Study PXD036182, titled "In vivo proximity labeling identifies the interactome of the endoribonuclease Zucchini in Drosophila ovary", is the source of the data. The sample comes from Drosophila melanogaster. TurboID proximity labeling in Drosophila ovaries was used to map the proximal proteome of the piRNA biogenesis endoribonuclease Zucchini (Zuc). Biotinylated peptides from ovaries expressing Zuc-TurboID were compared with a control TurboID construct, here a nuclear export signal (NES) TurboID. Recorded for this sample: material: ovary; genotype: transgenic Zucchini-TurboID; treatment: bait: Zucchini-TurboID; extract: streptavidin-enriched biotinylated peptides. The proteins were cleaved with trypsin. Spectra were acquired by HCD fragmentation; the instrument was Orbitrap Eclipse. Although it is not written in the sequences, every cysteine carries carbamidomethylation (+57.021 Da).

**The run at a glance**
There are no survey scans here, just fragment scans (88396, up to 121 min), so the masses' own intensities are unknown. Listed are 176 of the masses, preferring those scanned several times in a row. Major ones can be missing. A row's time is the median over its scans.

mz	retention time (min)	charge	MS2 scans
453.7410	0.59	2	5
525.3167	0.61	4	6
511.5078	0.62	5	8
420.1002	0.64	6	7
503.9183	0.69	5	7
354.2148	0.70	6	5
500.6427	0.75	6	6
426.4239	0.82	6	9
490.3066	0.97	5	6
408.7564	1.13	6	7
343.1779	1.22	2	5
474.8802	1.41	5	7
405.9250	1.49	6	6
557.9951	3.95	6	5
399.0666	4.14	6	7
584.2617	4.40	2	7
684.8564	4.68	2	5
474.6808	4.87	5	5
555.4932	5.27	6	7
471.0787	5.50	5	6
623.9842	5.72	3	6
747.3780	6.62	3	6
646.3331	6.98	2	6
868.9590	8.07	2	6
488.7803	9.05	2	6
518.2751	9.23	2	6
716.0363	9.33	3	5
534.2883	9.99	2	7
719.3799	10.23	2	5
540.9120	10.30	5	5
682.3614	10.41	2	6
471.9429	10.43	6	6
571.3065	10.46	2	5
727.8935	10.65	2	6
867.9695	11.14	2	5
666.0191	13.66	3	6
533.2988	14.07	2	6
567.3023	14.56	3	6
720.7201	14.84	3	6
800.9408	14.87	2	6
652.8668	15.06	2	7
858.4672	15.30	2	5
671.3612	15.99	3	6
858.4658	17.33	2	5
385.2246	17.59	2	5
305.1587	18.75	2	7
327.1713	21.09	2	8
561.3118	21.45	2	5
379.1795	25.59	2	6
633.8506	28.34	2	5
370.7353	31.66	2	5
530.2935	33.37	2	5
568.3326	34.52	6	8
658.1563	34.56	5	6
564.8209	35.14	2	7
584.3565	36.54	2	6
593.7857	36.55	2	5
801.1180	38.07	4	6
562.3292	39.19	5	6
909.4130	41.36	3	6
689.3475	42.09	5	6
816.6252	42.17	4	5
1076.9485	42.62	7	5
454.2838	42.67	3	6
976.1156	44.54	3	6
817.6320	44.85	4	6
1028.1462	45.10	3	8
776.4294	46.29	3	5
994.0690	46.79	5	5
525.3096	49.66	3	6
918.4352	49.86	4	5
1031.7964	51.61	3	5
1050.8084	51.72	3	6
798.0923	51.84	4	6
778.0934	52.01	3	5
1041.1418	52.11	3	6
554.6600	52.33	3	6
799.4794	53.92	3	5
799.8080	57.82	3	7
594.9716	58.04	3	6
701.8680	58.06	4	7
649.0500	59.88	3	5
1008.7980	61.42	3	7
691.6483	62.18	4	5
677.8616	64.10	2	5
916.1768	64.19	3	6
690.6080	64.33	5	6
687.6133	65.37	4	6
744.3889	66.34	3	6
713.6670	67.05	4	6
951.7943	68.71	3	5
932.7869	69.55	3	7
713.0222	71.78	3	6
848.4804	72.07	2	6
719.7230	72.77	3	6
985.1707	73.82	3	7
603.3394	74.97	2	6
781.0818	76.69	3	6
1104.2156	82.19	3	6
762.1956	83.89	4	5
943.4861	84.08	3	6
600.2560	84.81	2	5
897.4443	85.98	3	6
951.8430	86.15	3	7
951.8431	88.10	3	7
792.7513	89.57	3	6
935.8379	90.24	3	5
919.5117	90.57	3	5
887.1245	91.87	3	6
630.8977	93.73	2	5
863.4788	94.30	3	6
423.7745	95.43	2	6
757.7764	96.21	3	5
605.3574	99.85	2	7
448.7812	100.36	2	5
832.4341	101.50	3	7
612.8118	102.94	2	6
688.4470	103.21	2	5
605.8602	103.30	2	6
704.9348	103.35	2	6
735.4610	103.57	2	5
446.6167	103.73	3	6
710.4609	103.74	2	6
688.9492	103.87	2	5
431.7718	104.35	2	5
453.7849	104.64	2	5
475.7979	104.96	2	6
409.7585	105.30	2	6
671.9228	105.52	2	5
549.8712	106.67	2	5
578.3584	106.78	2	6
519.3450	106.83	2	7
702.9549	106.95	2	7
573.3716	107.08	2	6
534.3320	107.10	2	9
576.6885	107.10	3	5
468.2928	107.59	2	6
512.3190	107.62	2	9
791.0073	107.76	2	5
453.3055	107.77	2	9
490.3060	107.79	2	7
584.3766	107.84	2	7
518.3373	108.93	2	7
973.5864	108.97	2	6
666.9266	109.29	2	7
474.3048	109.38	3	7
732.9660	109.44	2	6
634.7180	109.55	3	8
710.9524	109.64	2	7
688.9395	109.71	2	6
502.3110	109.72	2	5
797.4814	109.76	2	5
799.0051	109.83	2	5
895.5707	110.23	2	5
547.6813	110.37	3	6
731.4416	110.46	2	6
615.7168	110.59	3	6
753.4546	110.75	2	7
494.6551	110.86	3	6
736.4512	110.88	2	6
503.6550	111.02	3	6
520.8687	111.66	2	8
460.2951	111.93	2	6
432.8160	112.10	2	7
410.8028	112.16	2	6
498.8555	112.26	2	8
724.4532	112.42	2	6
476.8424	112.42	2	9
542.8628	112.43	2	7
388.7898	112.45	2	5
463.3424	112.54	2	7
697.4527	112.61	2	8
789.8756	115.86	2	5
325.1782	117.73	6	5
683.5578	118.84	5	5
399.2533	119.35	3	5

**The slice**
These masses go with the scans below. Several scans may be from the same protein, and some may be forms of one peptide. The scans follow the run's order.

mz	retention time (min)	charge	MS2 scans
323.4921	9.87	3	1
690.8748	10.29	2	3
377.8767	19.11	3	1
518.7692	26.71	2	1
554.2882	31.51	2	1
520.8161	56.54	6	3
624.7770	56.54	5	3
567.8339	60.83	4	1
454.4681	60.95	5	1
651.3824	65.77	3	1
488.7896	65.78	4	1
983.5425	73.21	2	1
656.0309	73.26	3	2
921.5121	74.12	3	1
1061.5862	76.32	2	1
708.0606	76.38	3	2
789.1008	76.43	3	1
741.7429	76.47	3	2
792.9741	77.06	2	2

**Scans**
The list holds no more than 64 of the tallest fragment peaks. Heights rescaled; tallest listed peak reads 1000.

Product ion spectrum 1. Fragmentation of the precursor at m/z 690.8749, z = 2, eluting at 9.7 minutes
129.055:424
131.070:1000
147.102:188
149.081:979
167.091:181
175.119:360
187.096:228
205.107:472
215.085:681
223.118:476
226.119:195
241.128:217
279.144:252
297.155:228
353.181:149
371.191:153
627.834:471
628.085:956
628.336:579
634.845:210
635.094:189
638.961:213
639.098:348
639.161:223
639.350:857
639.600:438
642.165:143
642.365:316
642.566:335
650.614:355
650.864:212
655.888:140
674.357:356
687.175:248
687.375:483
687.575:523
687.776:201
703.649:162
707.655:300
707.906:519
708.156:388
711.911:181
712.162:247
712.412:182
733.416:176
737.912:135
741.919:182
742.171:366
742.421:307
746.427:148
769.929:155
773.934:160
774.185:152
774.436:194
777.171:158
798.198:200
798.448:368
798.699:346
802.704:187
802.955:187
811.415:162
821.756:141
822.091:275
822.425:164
Proposed peptide: unidentified

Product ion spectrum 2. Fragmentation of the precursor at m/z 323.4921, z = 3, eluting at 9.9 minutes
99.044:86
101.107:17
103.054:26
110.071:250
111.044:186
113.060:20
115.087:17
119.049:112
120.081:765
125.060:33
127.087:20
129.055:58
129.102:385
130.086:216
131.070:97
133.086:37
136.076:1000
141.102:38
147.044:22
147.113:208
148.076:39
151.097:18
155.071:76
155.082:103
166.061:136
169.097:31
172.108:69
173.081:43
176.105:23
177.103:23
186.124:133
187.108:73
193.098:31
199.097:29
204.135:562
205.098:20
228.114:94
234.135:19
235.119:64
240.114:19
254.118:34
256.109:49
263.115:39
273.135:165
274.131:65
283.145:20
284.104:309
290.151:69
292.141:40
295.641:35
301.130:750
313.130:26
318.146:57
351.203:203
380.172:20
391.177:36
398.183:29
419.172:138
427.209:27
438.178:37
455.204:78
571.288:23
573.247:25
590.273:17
Proposed peptide: YHPGYFGK (confidence 99%)
Source protein: Large ribosomal subunit protein uL15 (RpL27A, P41092)
Explained peaks:
ion	m/z
y1	147.113
y2	204.135
y3	351.203
y3++	176.105
y5	571.288
b2	301.130
b3	398.183
b4	455.204
y1-H2O	129.102
y1-NH3	130.086
y2-H2O	186.124
y2-NH3	187.108
b3-H2O	380.172
a2	273.135
a4	427.209
int. PG-CO	127.087
int. PG	155.082
int. FG-CO	177.103
int. FG	205.098
int. HP	235.119
int. HPG	292.141
int. PGY	318.146
K immonium	101.107
H immonium	110.071
F immonium	120.081
Y immonium	136.076

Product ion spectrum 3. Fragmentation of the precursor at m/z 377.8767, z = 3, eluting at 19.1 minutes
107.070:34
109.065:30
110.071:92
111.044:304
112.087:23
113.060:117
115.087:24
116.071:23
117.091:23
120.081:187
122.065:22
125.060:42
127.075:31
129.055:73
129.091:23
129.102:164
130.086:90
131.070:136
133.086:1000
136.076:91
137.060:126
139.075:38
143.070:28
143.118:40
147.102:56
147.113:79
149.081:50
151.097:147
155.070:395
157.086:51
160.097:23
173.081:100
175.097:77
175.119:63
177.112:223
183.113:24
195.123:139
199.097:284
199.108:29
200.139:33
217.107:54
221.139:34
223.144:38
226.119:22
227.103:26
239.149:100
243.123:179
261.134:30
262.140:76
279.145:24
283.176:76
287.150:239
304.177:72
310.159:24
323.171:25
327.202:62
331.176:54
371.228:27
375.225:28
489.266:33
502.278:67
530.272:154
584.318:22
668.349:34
Proposed peptide: FRPEINLDK (confidence 99%)
Source protein: Large ribosomal subunit protein uL15 (RpL27A, P41092)
Explained peaks:
ion	m/z
y1	147.113
y2	262.140
y3	375.225
y4	489.266
b2	304.177
b4	530.272
y1-H2O	129.102
y1-NH3	130.086
b2-NH3	287.150
a4	502.278
R-NH3 immonium	112.087
F immonium	120.081

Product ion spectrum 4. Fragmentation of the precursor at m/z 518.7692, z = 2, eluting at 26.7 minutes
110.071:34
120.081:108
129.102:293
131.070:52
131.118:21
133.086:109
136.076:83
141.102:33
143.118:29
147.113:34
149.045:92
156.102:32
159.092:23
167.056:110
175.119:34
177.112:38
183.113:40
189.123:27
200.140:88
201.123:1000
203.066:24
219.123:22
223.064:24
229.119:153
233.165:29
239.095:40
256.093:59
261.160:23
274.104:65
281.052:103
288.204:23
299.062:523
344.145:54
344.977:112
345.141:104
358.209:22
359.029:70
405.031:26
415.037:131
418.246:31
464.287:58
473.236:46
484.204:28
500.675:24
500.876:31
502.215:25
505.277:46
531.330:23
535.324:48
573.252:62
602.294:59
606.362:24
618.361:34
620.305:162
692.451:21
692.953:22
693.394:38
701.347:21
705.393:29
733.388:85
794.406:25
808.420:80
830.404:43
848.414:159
Proposed peptide: DIDSAAKFIG (confidence 99%)
Source protein: ATPase protein 9 (ATPsynC, Q6NN09)
Explained peaks:
ion	m/z
y2	189.123
y4	464.287
y5	535.324
y6	606.362
y7	693.394
y8	808.420
b2	229.119
b3	344.145
b5	502.215
b6	573.252
b7	701.347
b8	848.414
b5-H2O	484.204
b8-H2O	830.404
a2	201.123
int. DSA-H2O	256.093
int. DSA	274.104
int. DSAA	345.141
int. SAAK	358.209
int. AAKF	418.246
F immonium	120.081

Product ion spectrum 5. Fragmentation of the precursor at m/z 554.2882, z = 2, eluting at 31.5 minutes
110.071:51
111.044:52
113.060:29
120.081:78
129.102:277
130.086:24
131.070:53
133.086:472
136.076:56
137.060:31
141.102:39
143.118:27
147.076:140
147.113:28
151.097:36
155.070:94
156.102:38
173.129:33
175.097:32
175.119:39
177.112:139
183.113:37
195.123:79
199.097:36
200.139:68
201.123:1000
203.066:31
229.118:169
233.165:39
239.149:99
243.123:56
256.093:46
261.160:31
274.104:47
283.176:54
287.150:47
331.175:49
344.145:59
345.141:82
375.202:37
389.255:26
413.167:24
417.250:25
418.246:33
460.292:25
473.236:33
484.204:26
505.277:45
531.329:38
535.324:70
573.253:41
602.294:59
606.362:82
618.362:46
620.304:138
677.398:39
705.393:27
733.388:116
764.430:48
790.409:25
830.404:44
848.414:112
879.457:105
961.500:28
Compared with scan 4, this peptide measures about 71.04 Da heavier. Recurring here: that scan's b2, b3, b6 and b8. Moved by the same mass: that scan's y4 to 535.324 (y5 here), y5 to 606.362 (y6 here), y6 to 677.398 (y7 here), y7 to 764.430 (y8 here), y8 to 879.457 (y9 here).
Proposed peptide: DIDSAAKFIGA (confidence 99%)
Source protein: ATPase protein 9 (ATPsynC, Q6NN09)
Explained peaks:
ion	m/z
y2	147.076
y5	535.324
y6	606.362
y7	677.398
y8	764.430
y9	879.457
b2	229.118
b3	344.145
b6	573.253
b8	848.414
b9	961.500
b4-H2O	413.167
b5-H2O	484.204
b8-H2O	830.404
a2	201.123
int. AK	200.139
int. DS	203.066
int. FI-CO	233.165
int. DSA-H2O	256.093
int. FI	261.160
int. DSA	274.104
int. DSAA	345.141
int. KFI	389.255
int. AAKF	418.246
int. AKFI	460.292
F immonium	120.081

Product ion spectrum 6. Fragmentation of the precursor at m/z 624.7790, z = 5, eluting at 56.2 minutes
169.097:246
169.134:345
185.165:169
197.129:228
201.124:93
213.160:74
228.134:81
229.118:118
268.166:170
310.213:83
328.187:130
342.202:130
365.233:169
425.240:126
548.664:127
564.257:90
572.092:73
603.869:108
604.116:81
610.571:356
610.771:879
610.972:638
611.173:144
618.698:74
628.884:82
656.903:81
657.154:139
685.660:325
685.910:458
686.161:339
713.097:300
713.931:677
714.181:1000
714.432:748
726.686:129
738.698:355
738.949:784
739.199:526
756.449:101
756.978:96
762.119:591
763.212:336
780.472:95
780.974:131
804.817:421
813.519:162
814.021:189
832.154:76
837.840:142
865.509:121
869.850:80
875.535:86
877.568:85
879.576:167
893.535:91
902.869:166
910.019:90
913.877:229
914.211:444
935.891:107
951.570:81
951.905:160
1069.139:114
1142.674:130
Proposed peptide: APVIDLVKFGYYKLLGRGHLPARPVIVK (confidence 90%)
Source protein: Large ribosomal subunit protein uL15 (RpL27A, P41092)
Explained peaks:
ion	m/z
y8	879.576
y14++	756.978
y15++	813.519
y16++	877.568
y19++	1069.139
y19+++	713.097
y20++	1142.674
y20+++	762.119
y21+++	804.817
y22+++	837.840
y23+++	875.535
y24+++	913.877
y25+++	951.570
y27^5	610.571
b2	169.097
b3	268.166
y27^5 isotope	610.771
y27^5 2nd isotope	610.972
y27^5 3rd isotope	611.173
y15++ isotope	814.021
y24+++ isotope	914.211
y25+++ isotope	951.905

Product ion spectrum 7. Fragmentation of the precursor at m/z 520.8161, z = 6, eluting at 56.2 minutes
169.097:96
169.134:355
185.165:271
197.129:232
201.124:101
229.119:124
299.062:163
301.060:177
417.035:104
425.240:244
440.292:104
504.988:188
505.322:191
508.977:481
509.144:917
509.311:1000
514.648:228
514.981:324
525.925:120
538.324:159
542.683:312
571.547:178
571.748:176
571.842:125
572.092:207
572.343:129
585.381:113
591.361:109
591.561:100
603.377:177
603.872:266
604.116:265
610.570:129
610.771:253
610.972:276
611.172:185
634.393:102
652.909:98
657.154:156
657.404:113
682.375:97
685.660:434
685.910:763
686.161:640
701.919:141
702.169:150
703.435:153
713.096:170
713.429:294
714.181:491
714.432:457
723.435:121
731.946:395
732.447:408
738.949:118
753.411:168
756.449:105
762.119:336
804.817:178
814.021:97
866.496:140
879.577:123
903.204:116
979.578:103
The same neutral mass as scan 6, at another charge and at about the same time. Shared peaks include scan 6's b2, y8, y19+++, y20+++ and y21+++.
Proposed peptide: APVIDLVKFGYYKLLGRGHLPARPVIVK (confidence 90%)
Source protein: Large ribosomal subunit protein uL15 (RpL27A, P41092)
Explained peaks:
ion	m/z
y8	879.577
y8++	440.292
y14+++	504.988
y15+++	542.683
y16+++	585.381
y19+++	713.096
y20+++	762.119
y21+++	804.817
y27^6	508.977
b2	169.097
y14+++ isotope	505.322
y27^6 isotope	509.144
y27^6 2nd isotope	509.311
y19+++ isotope	713.429

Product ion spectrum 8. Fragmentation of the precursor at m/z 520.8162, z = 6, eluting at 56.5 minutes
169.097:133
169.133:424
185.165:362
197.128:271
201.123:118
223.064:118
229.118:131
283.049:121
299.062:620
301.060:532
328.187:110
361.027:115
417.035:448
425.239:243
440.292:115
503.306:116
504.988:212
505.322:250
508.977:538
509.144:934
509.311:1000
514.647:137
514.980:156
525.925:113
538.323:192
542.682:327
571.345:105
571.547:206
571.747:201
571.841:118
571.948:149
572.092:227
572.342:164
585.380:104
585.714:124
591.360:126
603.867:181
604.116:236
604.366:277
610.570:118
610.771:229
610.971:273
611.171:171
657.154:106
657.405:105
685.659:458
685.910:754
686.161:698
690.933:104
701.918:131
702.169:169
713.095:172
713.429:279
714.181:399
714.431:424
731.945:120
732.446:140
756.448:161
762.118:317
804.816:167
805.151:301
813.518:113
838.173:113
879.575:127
Same precursor as scan 7 and at about the same time. Recurring here: scan 7's y8++, y14+++, y15+++, y16+++, y19+++, y20+++, y21+++ and y27^6.
Proposed peptide: APVIDLVKFGYYKLLGRGHLPARPVIVK (confidence 90%)
Source protein: Large ribosomal subunit protein uL15 (RpL27A, P41092)
Explained peaks:
ion	m/z
y8	879.575
y8++	440.292
y14+++	504.988
y15++	813.518
y15+++	542.682
y16+++	585.380
y19+++	713.095
y20+++	762.118
y21+++	804.816
y27^6	508.977
b2	169.097
y14+++ isotope	505.322
y27^6 isotope	509.144
y27^6 2nd isotope	509.311
y16+++ isotope	585.714
y19+++ isotope	713.429
y21+++ isotope	805.151

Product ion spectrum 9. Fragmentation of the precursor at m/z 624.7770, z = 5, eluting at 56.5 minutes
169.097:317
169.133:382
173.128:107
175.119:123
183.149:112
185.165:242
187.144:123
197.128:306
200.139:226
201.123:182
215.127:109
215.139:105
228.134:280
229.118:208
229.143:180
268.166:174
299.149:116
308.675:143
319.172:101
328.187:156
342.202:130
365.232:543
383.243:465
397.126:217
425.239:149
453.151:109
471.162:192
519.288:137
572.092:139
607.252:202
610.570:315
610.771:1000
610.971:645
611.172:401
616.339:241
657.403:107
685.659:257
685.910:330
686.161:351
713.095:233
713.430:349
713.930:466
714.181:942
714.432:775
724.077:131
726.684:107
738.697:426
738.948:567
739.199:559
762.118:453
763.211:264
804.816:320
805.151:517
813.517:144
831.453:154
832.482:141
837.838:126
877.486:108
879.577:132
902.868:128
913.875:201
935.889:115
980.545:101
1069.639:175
The same neutral mass as scan 7, at another charge and at about the same time. Shared peaks include scan 7's b2, y8, y19+++, y20+++ and y21+++.
Proposed peptide: APVIDLVKFGYYKLLGRGHLPARPVIVK (confidence 90%)
Source protein: Large ribosomal subunit protein uL15 (RpL27A, P41092)
Explained peaks:
ion	m/z
y8	879.577
y15++	813.517
y19+++	713.095
y20+++	762.118
y21+++	804.816
y22+++	837.838
y24+++	913.875
y27^5	610.570
b2	169.097
b3	268.166
y27^5 isotope	610.771
y27^5 2nd isotope	610.971
y27^5 3rd isotope	611.172
y19+++ isotope	713.430
y21+++ isotope	805.151

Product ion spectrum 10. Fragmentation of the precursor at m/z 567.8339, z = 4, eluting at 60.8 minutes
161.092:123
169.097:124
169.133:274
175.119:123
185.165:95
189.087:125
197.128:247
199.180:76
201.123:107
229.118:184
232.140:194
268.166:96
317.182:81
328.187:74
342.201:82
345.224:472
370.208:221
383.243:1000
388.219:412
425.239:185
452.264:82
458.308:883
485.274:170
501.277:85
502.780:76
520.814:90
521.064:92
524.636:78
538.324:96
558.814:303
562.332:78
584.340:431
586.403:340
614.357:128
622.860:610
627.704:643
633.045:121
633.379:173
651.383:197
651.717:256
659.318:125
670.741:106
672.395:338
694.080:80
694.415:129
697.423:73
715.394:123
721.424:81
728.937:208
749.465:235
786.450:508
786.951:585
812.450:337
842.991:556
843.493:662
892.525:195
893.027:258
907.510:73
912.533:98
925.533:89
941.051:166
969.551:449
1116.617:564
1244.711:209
Proposed peptide: STKAPVIDLVKFGYYKLLGR (confidence 99%)
Source protein: Large ribosomal subunit protein uL15 (RpL27A, P41092)
Explained peaks:
ion	m/z
y1	175.119
y2	232.140
y3	345.224
y4	458.308
y5	586.403
y6	749.465
y7	912.533
y8	969.551
y9	1116.617
y9++	558.814
y10	1244.711
y10++	622.860
y11++	672.395
y12++	728.937
y13++	786.450
y13+++	524.636
y14++	842.991
y14+++	562.332
y15++	892.525
y16++	941.051
y16+++	627.704
y17+++	651.383
y18+++	694.080
y18++++	520.814
b2	189.087
b3	317.182
b4	388.219
b5	485.274
b6	584.340
b7	697.423
b8	812.450
b9	925.533
b4-H2O	370.208
a2	161.092
int. AP	169.097
int. PV-CO	169.133
int. PV	197.128
int. ID-CO	201.123
int. ID	229.118
int. APV	268.166
int. VID	328.187
int. IDL	342.201
int. PVID	425.239
int. PVIDL	538.324
y18++++ isotope	521.064
y17+++ isotope	651.717
y18+++ isotope	694.415
y13++ isotope	786.951
y14++ isotope	843.493
y15++ isotope	893.027

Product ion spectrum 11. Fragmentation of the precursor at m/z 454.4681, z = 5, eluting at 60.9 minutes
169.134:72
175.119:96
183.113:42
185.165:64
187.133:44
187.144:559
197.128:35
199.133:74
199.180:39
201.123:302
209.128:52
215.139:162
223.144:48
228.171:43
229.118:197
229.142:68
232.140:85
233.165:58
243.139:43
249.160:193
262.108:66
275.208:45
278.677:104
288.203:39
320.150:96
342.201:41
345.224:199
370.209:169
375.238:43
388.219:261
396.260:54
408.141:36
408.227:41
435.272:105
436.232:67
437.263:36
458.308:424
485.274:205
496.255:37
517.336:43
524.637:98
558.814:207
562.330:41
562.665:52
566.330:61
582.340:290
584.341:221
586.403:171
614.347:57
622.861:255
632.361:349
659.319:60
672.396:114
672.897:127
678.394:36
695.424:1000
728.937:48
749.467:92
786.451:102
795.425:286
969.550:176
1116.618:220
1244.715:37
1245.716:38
The same neutral mass as scan 10, at another charge and at about the same time. The peaks in common include scan 10's y9++, y10, y10++, y11++, y12++, y13++, y13+++ and y14+++.
Proposed peptide: STKAPVIDLVKFGYYKLLGR (confidence 99%)
Source protein: Large ribosomal subunit protein uL15 (RpL27A, P41092)
Explained peaks:
ion	m/z
y1	175.119
y2	232.140
y3	345.224
y4	458.308
y5	586.403
y6	749.467
y6++	375.238
y8	969.550
y9	1116.618
y9++	558.814
y10	1244.715
y10++	622.861
y11++	672.396
y12++	728.937
y13++	786.451
y13+++	524.637
y14+++	562.330
b4	388.219
b5	485.274
b5++	243.139
b6	584.341
y10-NH3++	614.347
b4-H2O	370.209
b6-H2O	566.330
b8-NH3	795.425
int. PV-CO	169.134
int. PV	197.128
int. ID-CO	201.123
int. VK	228.171
int. ID	229.118
int. IDL	342.201
int. KAPV	396.260
int. KFGY	496.255
y14+++ isotope	562.665
y11++ isotope	672.897
y10 isotope	1245.716

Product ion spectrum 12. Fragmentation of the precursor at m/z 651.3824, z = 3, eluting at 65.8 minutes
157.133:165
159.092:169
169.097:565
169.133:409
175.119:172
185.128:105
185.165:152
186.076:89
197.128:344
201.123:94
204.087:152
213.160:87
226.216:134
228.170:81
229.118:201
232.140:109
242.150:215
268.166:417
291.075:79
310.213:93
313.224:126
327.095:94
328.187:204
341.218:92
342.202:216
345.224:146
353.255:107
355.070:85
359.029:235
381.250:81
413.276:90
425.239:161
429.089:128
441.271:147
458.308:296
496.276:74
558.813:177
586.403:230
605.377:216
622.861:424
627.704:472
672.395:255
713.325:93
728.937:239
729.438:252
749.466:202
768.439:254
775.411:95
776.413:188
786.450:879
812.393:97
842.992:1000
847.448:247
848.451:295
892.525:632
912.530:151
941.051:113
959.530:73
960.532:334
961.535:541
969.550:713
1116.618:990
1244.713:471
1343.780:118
Relative to scan 11, the neutral mass is about 316.18 Da lighter. Recurring here: that scan's y8, y9, y9++, y10, y10++, y11++, y12++ and y13++. Shifted by that mass: that scan's b5 to 169.097 (b2 here), b6 to 268.166 (b3 here).
Proposed peptide: APVIDLVKFGYYKLLGR (confidence 99%)
Source protein: Large ribosomal subunit protein uL15 (RpL27A, P41092)
Explained peaks:
ion	m/z
y1	175.119
y2	232.140
y3	345.224
y4	458.308
y5	586.403
y6	749.466
y7	912.530
y8	969.550
y9	1116.618
y9++	558.813
y10	1244.713
y10++	622.861
y11	1343.780
y11++	672.395
y12++	728.937
y13++	786.450
y14++	842.992
y15++	892.525
y16++	941.051
y16+++	627.704
b2	169.097
b3	268.166
b4	381.250
b5	496.276
a4	353.255
int. PV-CO	169.133
int. VI-CO	185.165
int. PV	197.128
int. ID-CO	201.123
int. VI	213.160
int. VK	228.170
int. ID	229.118
int. PVI	310.213
int. VID	328.187
int. IDL	342.202
int. PVID	425.239
int. VIDL	441.271
y12++ isotope	729.438
Apparently also in the isolation window: ALGVLASLVWDR, charge 2, m/z 650.37; its peaks: b2 185.128, b3 242.150, b4 341.218, y6 775.411, y8 959.530

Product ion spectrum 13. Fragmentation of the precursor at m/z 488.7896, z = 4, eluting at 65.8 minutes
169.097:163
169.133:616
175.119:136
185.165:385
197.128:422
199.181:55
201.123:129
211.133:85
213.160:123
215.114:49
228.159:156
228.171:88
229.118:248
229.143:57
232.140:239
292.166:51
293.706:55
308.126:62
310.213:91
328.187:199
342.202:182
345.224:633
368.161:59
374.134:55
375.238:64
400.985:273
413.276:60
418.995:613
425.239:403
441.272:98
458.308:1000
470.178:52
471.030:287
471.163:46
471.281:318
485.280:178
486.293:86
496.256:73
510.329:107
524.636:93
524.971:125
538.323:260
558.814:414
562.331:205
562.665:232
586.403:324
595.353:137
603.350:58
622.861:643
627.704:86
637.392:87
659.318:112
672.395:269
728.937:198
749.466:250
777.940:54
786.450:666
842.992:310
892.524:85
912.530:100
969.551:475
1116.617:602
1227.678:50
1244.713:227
The same neutral mass as scan 12, at another charge and at about the same time. Recurring here: scan 12's y10, y10++, y11++, y12++, y13++, y14++, y15++ and y16+++.
Proposed peptide: APVIDLVKFGYYKLLGR (confidence 99%)
Source protein: Large ribosomal subunit protein uL15 (RpL27A, P41092)
Explained peaks:
ion	m/z
y1	175.119
y2	232.140
y3	345.224
y4	458.308
y5	586.403
y5++	293.706
y6	749.466
y6++	375.238
y7	912.530
y8	969.551
y8++	485.280
y9	1116.617
y9++	558.814
y10	1244.713
y10++	622.861
y11++	672.395
y12++	728.937
y12+++	486.293
y13++	786.450
y13+++	524.636
y14++	842.992
y14+++	562.331
y15++	892.524
y15+++	595.353
y16+++	627.704
y16++++	471.030
b2	169.097
y2-NH3	215.114
y10-NH3	1227.678
y13-NH3++	777.940
int. PV-CO	169.133
int. VI-CO	185.165
int. PV	197.128
int. ID-CO	201.123
int. VI	213.160
int. VK	228.171
int. ID	229.118
int. YK	292.166
int. PVI	310.213
int. VID	328.187
int. IDL	342.202
int. FGY	368.161
int. PVID	425.239
int. VIDL	441.272
int. KFGY	496.256
int. PVIDL	538.323
int. PVIDLV	637.392
y16++++ isotope	471.281
y13+++ isotope	524.971
y14+++ isotope	562.665

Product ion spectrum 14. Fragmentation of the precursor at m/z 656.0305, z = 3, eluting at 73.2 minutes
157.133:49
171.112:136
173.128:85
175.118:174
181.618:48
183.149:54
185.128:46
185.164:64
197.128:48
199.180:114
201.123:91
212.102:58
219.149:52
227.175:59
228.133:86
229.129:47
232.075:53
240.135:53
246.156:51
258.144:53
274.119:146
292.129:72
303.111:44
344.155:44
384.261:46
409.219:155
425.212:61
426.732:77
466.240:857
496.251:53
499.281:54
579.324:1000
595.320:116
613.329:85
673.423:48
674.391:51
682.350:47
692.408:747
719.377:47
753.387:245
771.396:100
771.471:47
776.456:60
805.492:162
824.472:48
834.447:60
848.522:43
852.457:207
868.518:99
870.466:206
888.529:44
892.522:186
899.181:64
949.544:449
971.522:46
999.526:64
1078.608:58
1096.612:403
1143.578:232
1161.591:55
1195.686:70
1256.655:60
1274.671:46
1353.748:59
Proposed peptide: VAGSGAGIGTVFGSLIIGYAR (confidence 99%)
Source protein: ATPase protein 9 (ATPsynC, Q6NN09)
Explained peaks:
ion	m/z
y1	175.118
y2	246.156
y3	409.219
y4	466.240
y5	579.324
y6	692.408
y7	805.492
y8	892.522
y9	949.544
y10	1096.612
y11	1195.686
y13	1353.748
b2	171.112
b3	228.133
b8	613.329
b10	771.396
b11	870.466
b14	1161.591
b15	1274.671
y2-NH3	229.129
y10-H2O	1078.608
b6-H2O	425.212
b8-H2O	595.320
b10-H2O	753.387
b11-H2O	852.457
b12-H2O	999.526
b14-H2O	1143.578
b15-H2O	1256.655
int. TV-CO	173.128
int. LI-CO	199.180
int. TV	201.123
int. LI	227.175
int. GTV-H2O	240.135
int. GTV	258.144
int. FGS-H2O	274.119
int. FGS	292.129

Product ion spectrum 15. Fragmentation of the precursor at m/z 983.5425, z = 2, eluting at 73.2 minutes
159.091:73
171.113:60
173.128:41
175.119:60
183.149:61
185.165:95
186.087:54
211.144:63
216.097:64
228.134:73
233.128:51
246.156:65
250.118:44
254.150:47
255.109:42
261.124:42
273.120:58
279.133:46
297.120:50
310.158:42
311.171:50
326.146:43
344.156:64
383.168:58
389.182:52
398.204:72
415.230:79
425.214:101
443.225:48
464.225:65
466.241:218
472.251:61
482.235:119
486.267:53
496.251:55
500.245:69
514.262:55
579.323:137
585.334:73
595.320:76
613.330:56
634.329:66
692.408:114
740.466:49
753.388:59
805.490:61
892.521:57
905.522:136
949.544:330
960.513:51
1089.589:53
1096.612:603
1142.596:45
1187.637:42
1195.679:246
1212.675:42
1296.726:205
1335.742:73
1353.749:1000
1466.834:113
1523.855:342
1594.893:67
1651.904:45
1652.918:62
The same neutral mass as scan 14, in a different charge state and at about the same time. The peaks in common include scan 14's y5, y6, y7, y8, y9, y10, y11 and y13.
Proposed peptide: VAGSGAGIGTVFGSLIIGYAR (confidence 99%)
Source protein: ATPase protein 9 (ATPsynC, Q6NN09)
Explained peaks:
ion	m/z
y1	175.119
y2	246.156
y4	466.241
y5	579.323
y6	692.408
y7	805.490
y8	892.521
y9	949.544
y10	1096.612
y11	1195.679
y12	1296.726
y13	1353.749
y14	1466.834
y15	1523.855
y16	1594.893
y17	1651.904
b2	171.113
b3	228.134
b6	443.225
b7	500.245
b8	613.330
y13-H2O	1335.742
b6-H2O	425.214
b7-H2O	482.235
b8-H2O	595.320
b10-H2O	753.388
a6	415.230
a7	472.251
a8	585.334
int. GAG	186.087
int. AGS	216.097
int. AGSG	273.120
y17 isotope	1652.918

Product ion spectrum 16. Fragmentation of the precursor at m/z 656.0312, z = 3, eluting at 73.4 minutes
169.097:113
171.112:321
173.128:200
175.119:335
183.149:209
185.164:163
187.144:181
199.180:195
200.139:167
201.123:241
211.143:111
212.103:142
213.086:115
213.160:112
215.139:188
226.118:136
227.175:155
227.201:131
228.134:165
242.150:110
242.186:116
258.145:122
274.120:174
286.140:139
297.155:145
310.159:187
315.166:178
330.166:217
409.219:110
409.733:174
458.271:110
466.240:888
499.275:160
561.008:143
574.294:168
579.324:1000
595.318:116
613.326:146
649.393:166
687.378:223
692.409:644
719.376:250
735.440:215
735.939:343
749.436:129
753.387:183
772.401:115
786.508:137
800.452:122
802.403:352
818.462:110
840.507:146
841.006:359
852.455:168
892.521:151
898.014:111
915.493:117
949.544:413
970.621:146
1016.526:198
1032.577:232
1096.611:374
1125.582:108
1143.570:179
The same neutral mass as scan 15, in a different charge state and at about the same time. Recurring here: scan 15's b8, y1, y4, y5, y6, y8, y9 and y10.
Proposed peptide: VAGSGAGIGTVFGSLIIGYAR (confidence 99%)
Source protein: ATPase protein 9 (ATPsynC, Q6NN09)
Explained peaks:
ion	m/z
y1	175.119
y3	409.219
y4	466.240
y5	579.324
y6	692.409
y8	892.521
y9	949.544
y10	1096.611
b2	171.112
b3	228.134
b4	315.166
b8	613.326
b4-H2O	297.155
b8-H2O	595.318
b10-H2O	753.387
b11-H2O	852.455
b14-H2O	1143.570
a3	200.139
int. TV-CO	173.128
int. LI-CO	199.180
int. TV	201.123
int. LI	227.175
int. AGI	242.150
int. GTV	258.145

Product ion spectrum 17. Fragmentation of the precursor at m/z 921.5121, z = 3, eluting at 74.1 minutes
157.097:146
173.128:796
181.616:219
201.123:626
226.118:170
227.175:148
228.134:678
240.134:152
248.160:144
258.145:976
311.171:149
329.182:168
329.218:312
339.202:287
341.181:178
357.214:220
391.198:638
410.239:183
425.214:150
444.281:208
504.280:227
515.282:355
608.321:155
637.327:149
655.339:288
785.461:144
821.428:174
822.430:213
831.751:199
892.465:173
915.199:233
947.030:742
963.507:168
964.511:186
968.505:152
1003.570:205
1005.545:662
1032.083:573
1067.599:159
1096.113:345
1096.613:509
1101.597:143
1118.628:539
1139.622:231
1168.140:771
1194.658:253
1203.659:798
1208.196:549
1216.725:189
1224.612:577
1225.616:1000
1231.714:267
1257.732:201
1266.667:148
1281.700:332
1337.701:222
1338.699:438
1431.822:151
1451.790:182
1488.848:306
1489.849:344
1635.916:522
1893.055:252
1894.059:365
Proposed peptide: TVGVAGSGAGIGTVFGSLIIGYARNPSLK (confidence 99%)
Source protein: ATPase protein 9 (ATPsynC, Q6NN09)
Explained peaks:
ion	m/z
y4	444.281
y7	785.461
y9	1005.545
y10	1118.628
y11	1231.714
y13	1431.822
y14	1488.848
y15	1635.916
y18	1893.055
y18++	947.030
y19++	1003.570
y20++	1032.083
y21++	1067.599
y22++	1096.113
y23++	1139.622
y24++	1168.140
y25++	1203.659
y27++	1281.700
b2	201.123
b3	258.145
b4	357.214
y3-H2O	329.218
y10-NH3	1101.597
y25-H2O++	1194.658
b3-H2O	240.134
b4-H2O	339.202
b5-H2O	410.239
a2	173.128
int. VG	157.097
int. LI	227.175
int. GVA	228.134
int. GIGT	329.182
int. VFGS	391.198
y22++ isotope	1096.613
y14 isotope	1489.849
y18 isotope	1894.059

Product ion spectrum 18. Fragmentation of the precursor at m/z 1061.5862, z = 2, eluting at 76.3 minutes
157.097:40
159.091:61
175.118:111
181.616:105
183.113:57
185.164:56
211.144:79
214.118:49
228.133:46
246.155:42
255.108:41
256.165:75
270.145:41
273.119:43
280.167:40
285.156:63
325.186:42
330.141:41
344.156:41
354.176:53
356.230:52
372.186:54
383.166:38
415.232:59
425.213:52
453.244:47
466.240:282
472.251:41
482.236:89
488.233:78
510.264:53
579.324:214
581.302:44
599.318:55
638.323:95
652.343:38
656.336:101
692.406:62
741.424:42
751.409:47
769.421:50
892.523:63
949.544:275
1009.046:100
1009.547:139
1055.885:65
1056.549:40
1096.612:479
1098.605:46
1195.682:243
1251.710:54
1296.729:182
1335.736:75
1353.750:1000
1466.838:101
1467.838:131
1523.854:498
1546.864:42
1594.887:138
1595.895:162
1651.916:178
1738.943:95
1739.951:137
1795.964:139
Relative to scan 16, this peptide measures about 156.09 Da heavier. Recurring here: scan 16's y1, y4, y5, y6, y8, y9 and y10. Moved by the same mass: scan 16's b8 to 769.421 (b10 here).
Proposed peptide: VGVAGSGAGIGTVFGSLIIGYAR (confidence 99%)
Source protein: ATPase protein 9 (ATPsynC, Q6NN09)
Explained peaks:
ion	m/z
y1	175.118
y2	246.155
y4	466.240
y5	579.324
y6	692.406
y8	892.523
y9	949.544
y10	1096.612
y11	1195.682
y12	1296.729
y13	1353.750
y14	1466.838
y15	1523.854
y16	1594.887
y17	1651.916
y18	1738.943
y19	1795.964
b2	157.097
b3	256.165
b8	599.318
b9	656.336
b10	769.421
y13-H2O	1335.736
b6-H2O	453.244
b7-H2O	510.264
b8-H2O	581.302
b9-H2O	638.323
b10-H2O	751.409
a10	741.424
int. GVA	228.133
int. AGSG	273.119
int. GVAG	285.156
y14 isotope	1467.838
y16 isotope	1595.895
y18 isotope	1739.951

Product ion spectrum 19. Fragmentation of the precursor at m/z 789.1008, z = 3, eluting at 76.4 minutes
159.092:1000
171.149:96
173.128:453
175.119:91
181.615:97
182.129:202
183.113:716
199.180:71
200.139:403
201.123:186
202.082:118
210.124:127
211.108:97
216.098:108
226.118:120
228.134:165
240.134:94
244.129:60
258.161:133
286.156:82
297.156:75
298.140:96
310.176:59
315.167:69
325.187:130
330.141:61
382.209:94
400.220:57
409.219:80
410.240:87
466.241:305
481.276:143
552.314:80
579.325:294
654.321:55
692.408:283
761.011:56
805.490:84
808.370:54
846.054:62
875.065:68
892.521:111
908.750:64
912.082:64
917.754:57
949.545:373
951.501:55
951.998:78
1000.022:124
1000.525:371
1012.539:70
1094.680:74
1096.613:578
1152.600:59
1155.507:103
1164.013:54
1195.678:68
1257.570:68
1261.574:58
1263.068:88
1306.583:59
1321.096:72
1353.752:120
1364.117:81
Against scan 18, the neutral mass is about 243.12 Da heavier. Recurring here: scan 18's y4, y5, y6, y8, y9, y10, y11 and y13. Shifted by that mass: that scan's b2 to 400.220 (b5 here), b10 to 1012.539 (b13 here).
Proposed peptide: AATVGVAGSGAGIGTVFGSLIIGYAR (confidence 99%)
Source protein: ATPase protein 9 (ATPsynC, Q6NN09)
Explained peaks:
ion	m/z
y1	175.119
y3	409.219
y4	466.241
y5	579.325
y6	692.408
y7	805.490
y8	892.521
y9	949.545
y10	1096.613
y11	1195.678
y13	1353.752
b3	244.129
b5	400.220
b13	1012.539
b3-H2O	226.118
b4-H2O	325.187
b5-H2O	382.209
b6-H2O	481.276
b7-H2O	552.314
b15-H2O	1152.600
int. GSG	202.082
int. AGS	216.098
int. GVA	228.134
int. VAGS	315.167

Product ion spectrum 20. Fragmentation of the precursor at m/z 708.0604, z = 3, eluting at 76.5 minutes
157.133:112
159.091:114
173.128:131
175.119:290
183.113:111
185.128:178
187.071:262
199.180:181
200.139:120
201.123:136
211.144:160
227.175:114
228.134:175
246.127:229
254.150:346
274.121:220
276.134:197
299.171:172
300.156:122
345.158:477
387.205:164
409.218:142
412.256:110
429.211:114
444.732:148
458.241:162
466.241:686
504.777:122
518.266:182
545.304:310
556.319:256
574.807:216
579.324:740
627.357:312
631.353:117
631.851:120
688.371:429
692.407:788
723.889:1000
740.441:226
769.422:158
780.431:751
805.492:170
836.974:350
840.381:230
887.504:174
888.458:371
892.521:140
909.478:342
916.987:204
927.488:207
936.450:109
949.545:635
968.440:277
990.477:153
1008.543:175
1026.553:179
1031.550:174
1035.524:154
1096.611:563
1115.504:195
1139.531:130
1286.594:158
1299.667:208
Same neutral mass as scan 18, at another charge and at about the same time. The peaks in common include scan 18's b10, y1, y4, y5, y6, y8, y9 and y10.
Proposed peptide: VGVAGSGAGIGTVFGSLIIGYAR (confidence 99%)
Source protein: ATPase protein 9 (ATPsynC, Q6NN09)
Explained peaks:
ion	m/z
y1	175.119
y3	409.218
y4	466.241
y5	579.324
y6	692.407
y7	805.492
y8	892.521
y9	949.545
y10	1096.611
b10	769.422
b12	927.488
b13	1026.553
b12-H2O	909.478
b13-H2O	1008.543
b16-H2O	1299.667
int. GVA	228.134
int. GAGI	299.171

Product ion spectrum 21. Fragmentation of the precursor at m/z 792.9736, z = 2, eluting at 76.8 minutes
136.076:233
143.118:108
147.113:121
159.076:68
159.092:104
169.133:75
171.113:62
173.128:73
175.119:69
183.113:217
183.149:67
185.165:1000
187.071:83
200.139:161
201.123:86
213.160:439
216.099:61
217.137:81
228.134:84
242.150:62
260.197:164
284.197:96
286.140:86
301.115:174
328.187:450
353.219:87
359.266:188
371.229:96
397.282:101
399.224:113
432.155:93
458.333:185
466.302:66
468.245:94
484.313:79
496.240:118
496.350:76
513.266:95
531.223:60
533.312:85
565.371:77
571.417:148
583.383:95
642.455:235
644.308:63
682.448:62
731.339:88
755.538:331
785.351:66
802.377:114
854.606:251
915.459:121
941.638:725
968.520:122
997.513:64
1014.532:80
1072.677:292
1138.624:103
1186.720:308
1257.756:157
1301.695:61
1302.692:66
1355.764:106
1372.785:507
Proposed peptide: not identified

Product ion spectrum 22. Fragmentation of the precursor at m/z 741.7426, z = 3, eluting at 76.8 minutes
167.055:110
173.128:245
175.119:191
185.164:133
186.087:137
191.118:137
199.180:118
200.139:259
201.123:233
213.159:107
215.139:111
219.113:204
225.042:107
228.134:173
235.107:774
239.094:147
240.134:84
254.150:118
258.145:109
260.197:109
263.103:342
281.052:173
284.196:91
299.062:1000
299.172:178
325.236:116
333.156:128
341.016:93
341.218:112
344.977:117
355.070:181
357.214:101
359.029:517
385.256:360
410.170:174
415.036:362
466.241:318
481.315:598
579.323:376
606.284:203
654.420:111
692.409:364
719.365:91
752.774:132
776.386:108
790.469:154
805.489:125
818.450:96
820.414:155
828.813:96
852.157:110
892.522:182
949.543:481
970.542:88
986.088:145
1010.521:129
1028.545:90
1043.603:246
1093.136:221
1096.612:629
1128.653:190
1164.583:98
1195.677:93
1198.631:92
Against scan 20, the neutral mass is about 101.05 Da heavier. Recurring here: that scan's y1, y4, y5, y6, y7, y8, y9 and y10. Shifted by that mass: scan 20's b12 to 1028.545 (b13 here).
Proposed peptide: TVGVAGSGAGIGTVFGSLIIGYAR (confidence 99%)
Source protein: ATPase protein 9 (ATPsynC, Q6NN09)
Explained peaks:
ion	m/z
y1	175.119
y4	466.241
y5	579.323
y6	692.409
y7	805.489
y8	892.522
y9	949.543
y10	1096.612
y11	1195.677
b2	201.123
b3	258.145
b4	357.214
b13	1028.545
b3-H2O	240.134
b13-H2O	1010.521
a2	173.128
int. GAG	186.087
int. GVA	228.134
int. IIG	284.196
int. GAGI	299.172

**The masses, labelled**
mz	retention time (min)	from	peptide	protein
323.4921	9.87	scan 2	YHPGYFGK	RpL27A
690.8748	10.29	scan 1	unlabelled	-
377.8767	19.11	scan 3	FRPEINLDK	RpL27A
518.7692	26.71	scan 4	DIDSAAKFIG	ATPsynC
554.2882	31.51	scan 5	DIDSAAKFIGA	ATPsynC
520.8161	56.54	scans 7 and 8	APVIDLVKFGYYKLLGRGHLPARPVIVK	RpL27A
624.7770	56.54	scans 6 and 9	APVIDLVKFGYYKLLGRGHLPARPVIVK	RpL27A
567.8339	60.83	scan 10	STKAPVIDLVKFGYYKLLGR	RpL27A
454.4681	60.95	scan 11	STKAPVIDLVKFGYYKLLGR	RpL27A
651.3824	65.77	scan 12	APVIDLVKFGYYKLLGR	RpL27A
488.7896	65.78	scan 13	APVIDLVKFGYYKLLGR	RpL27A
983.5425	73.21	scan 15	VAGSGAGIGTVFGSLIIGYAR	ATPsynC
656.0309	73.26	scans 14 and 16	VAGSGAGIGTVFGSLIIGYAR	ATPsynC
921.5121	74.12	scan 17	TVGVAGSGAGIGTVFGSLIIGYARNPSLK	ATPsynC
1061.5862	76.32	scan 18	VGVAGSGAGIGTVFGSLIIGYAR	ATPsynC
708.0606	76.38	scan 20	VGVAGSGAGIGTVFGSLIIGYAR	ATPsynC
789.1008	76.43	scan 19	AATVGVAGSGAGIGTVFGSLIIGYAR	ATPsynC
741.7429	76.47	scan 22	TVGVAGSGAGIGTVFGSLIIGYAR	ATPsynC
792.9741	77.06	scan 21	unlabelled	-

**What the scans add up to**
- Scans 2, 3, 6, 7, 8, 9, 10, 11, 12 and 13: 5 peptides of Large ribosomal subunit protein uL15 (RpL27A, P41092). These scans cover residues 49-56, 70-78 and 96-126 of its 149 residues.
- Scans 4, 5, 14, 15, 16, 17, 18, 19, 20 and 22: 7 peptides of ATPase protein 9 (ATPsynC, Q6NN09). These scans cover residues 64-74 and 76-106 of its 138 residues.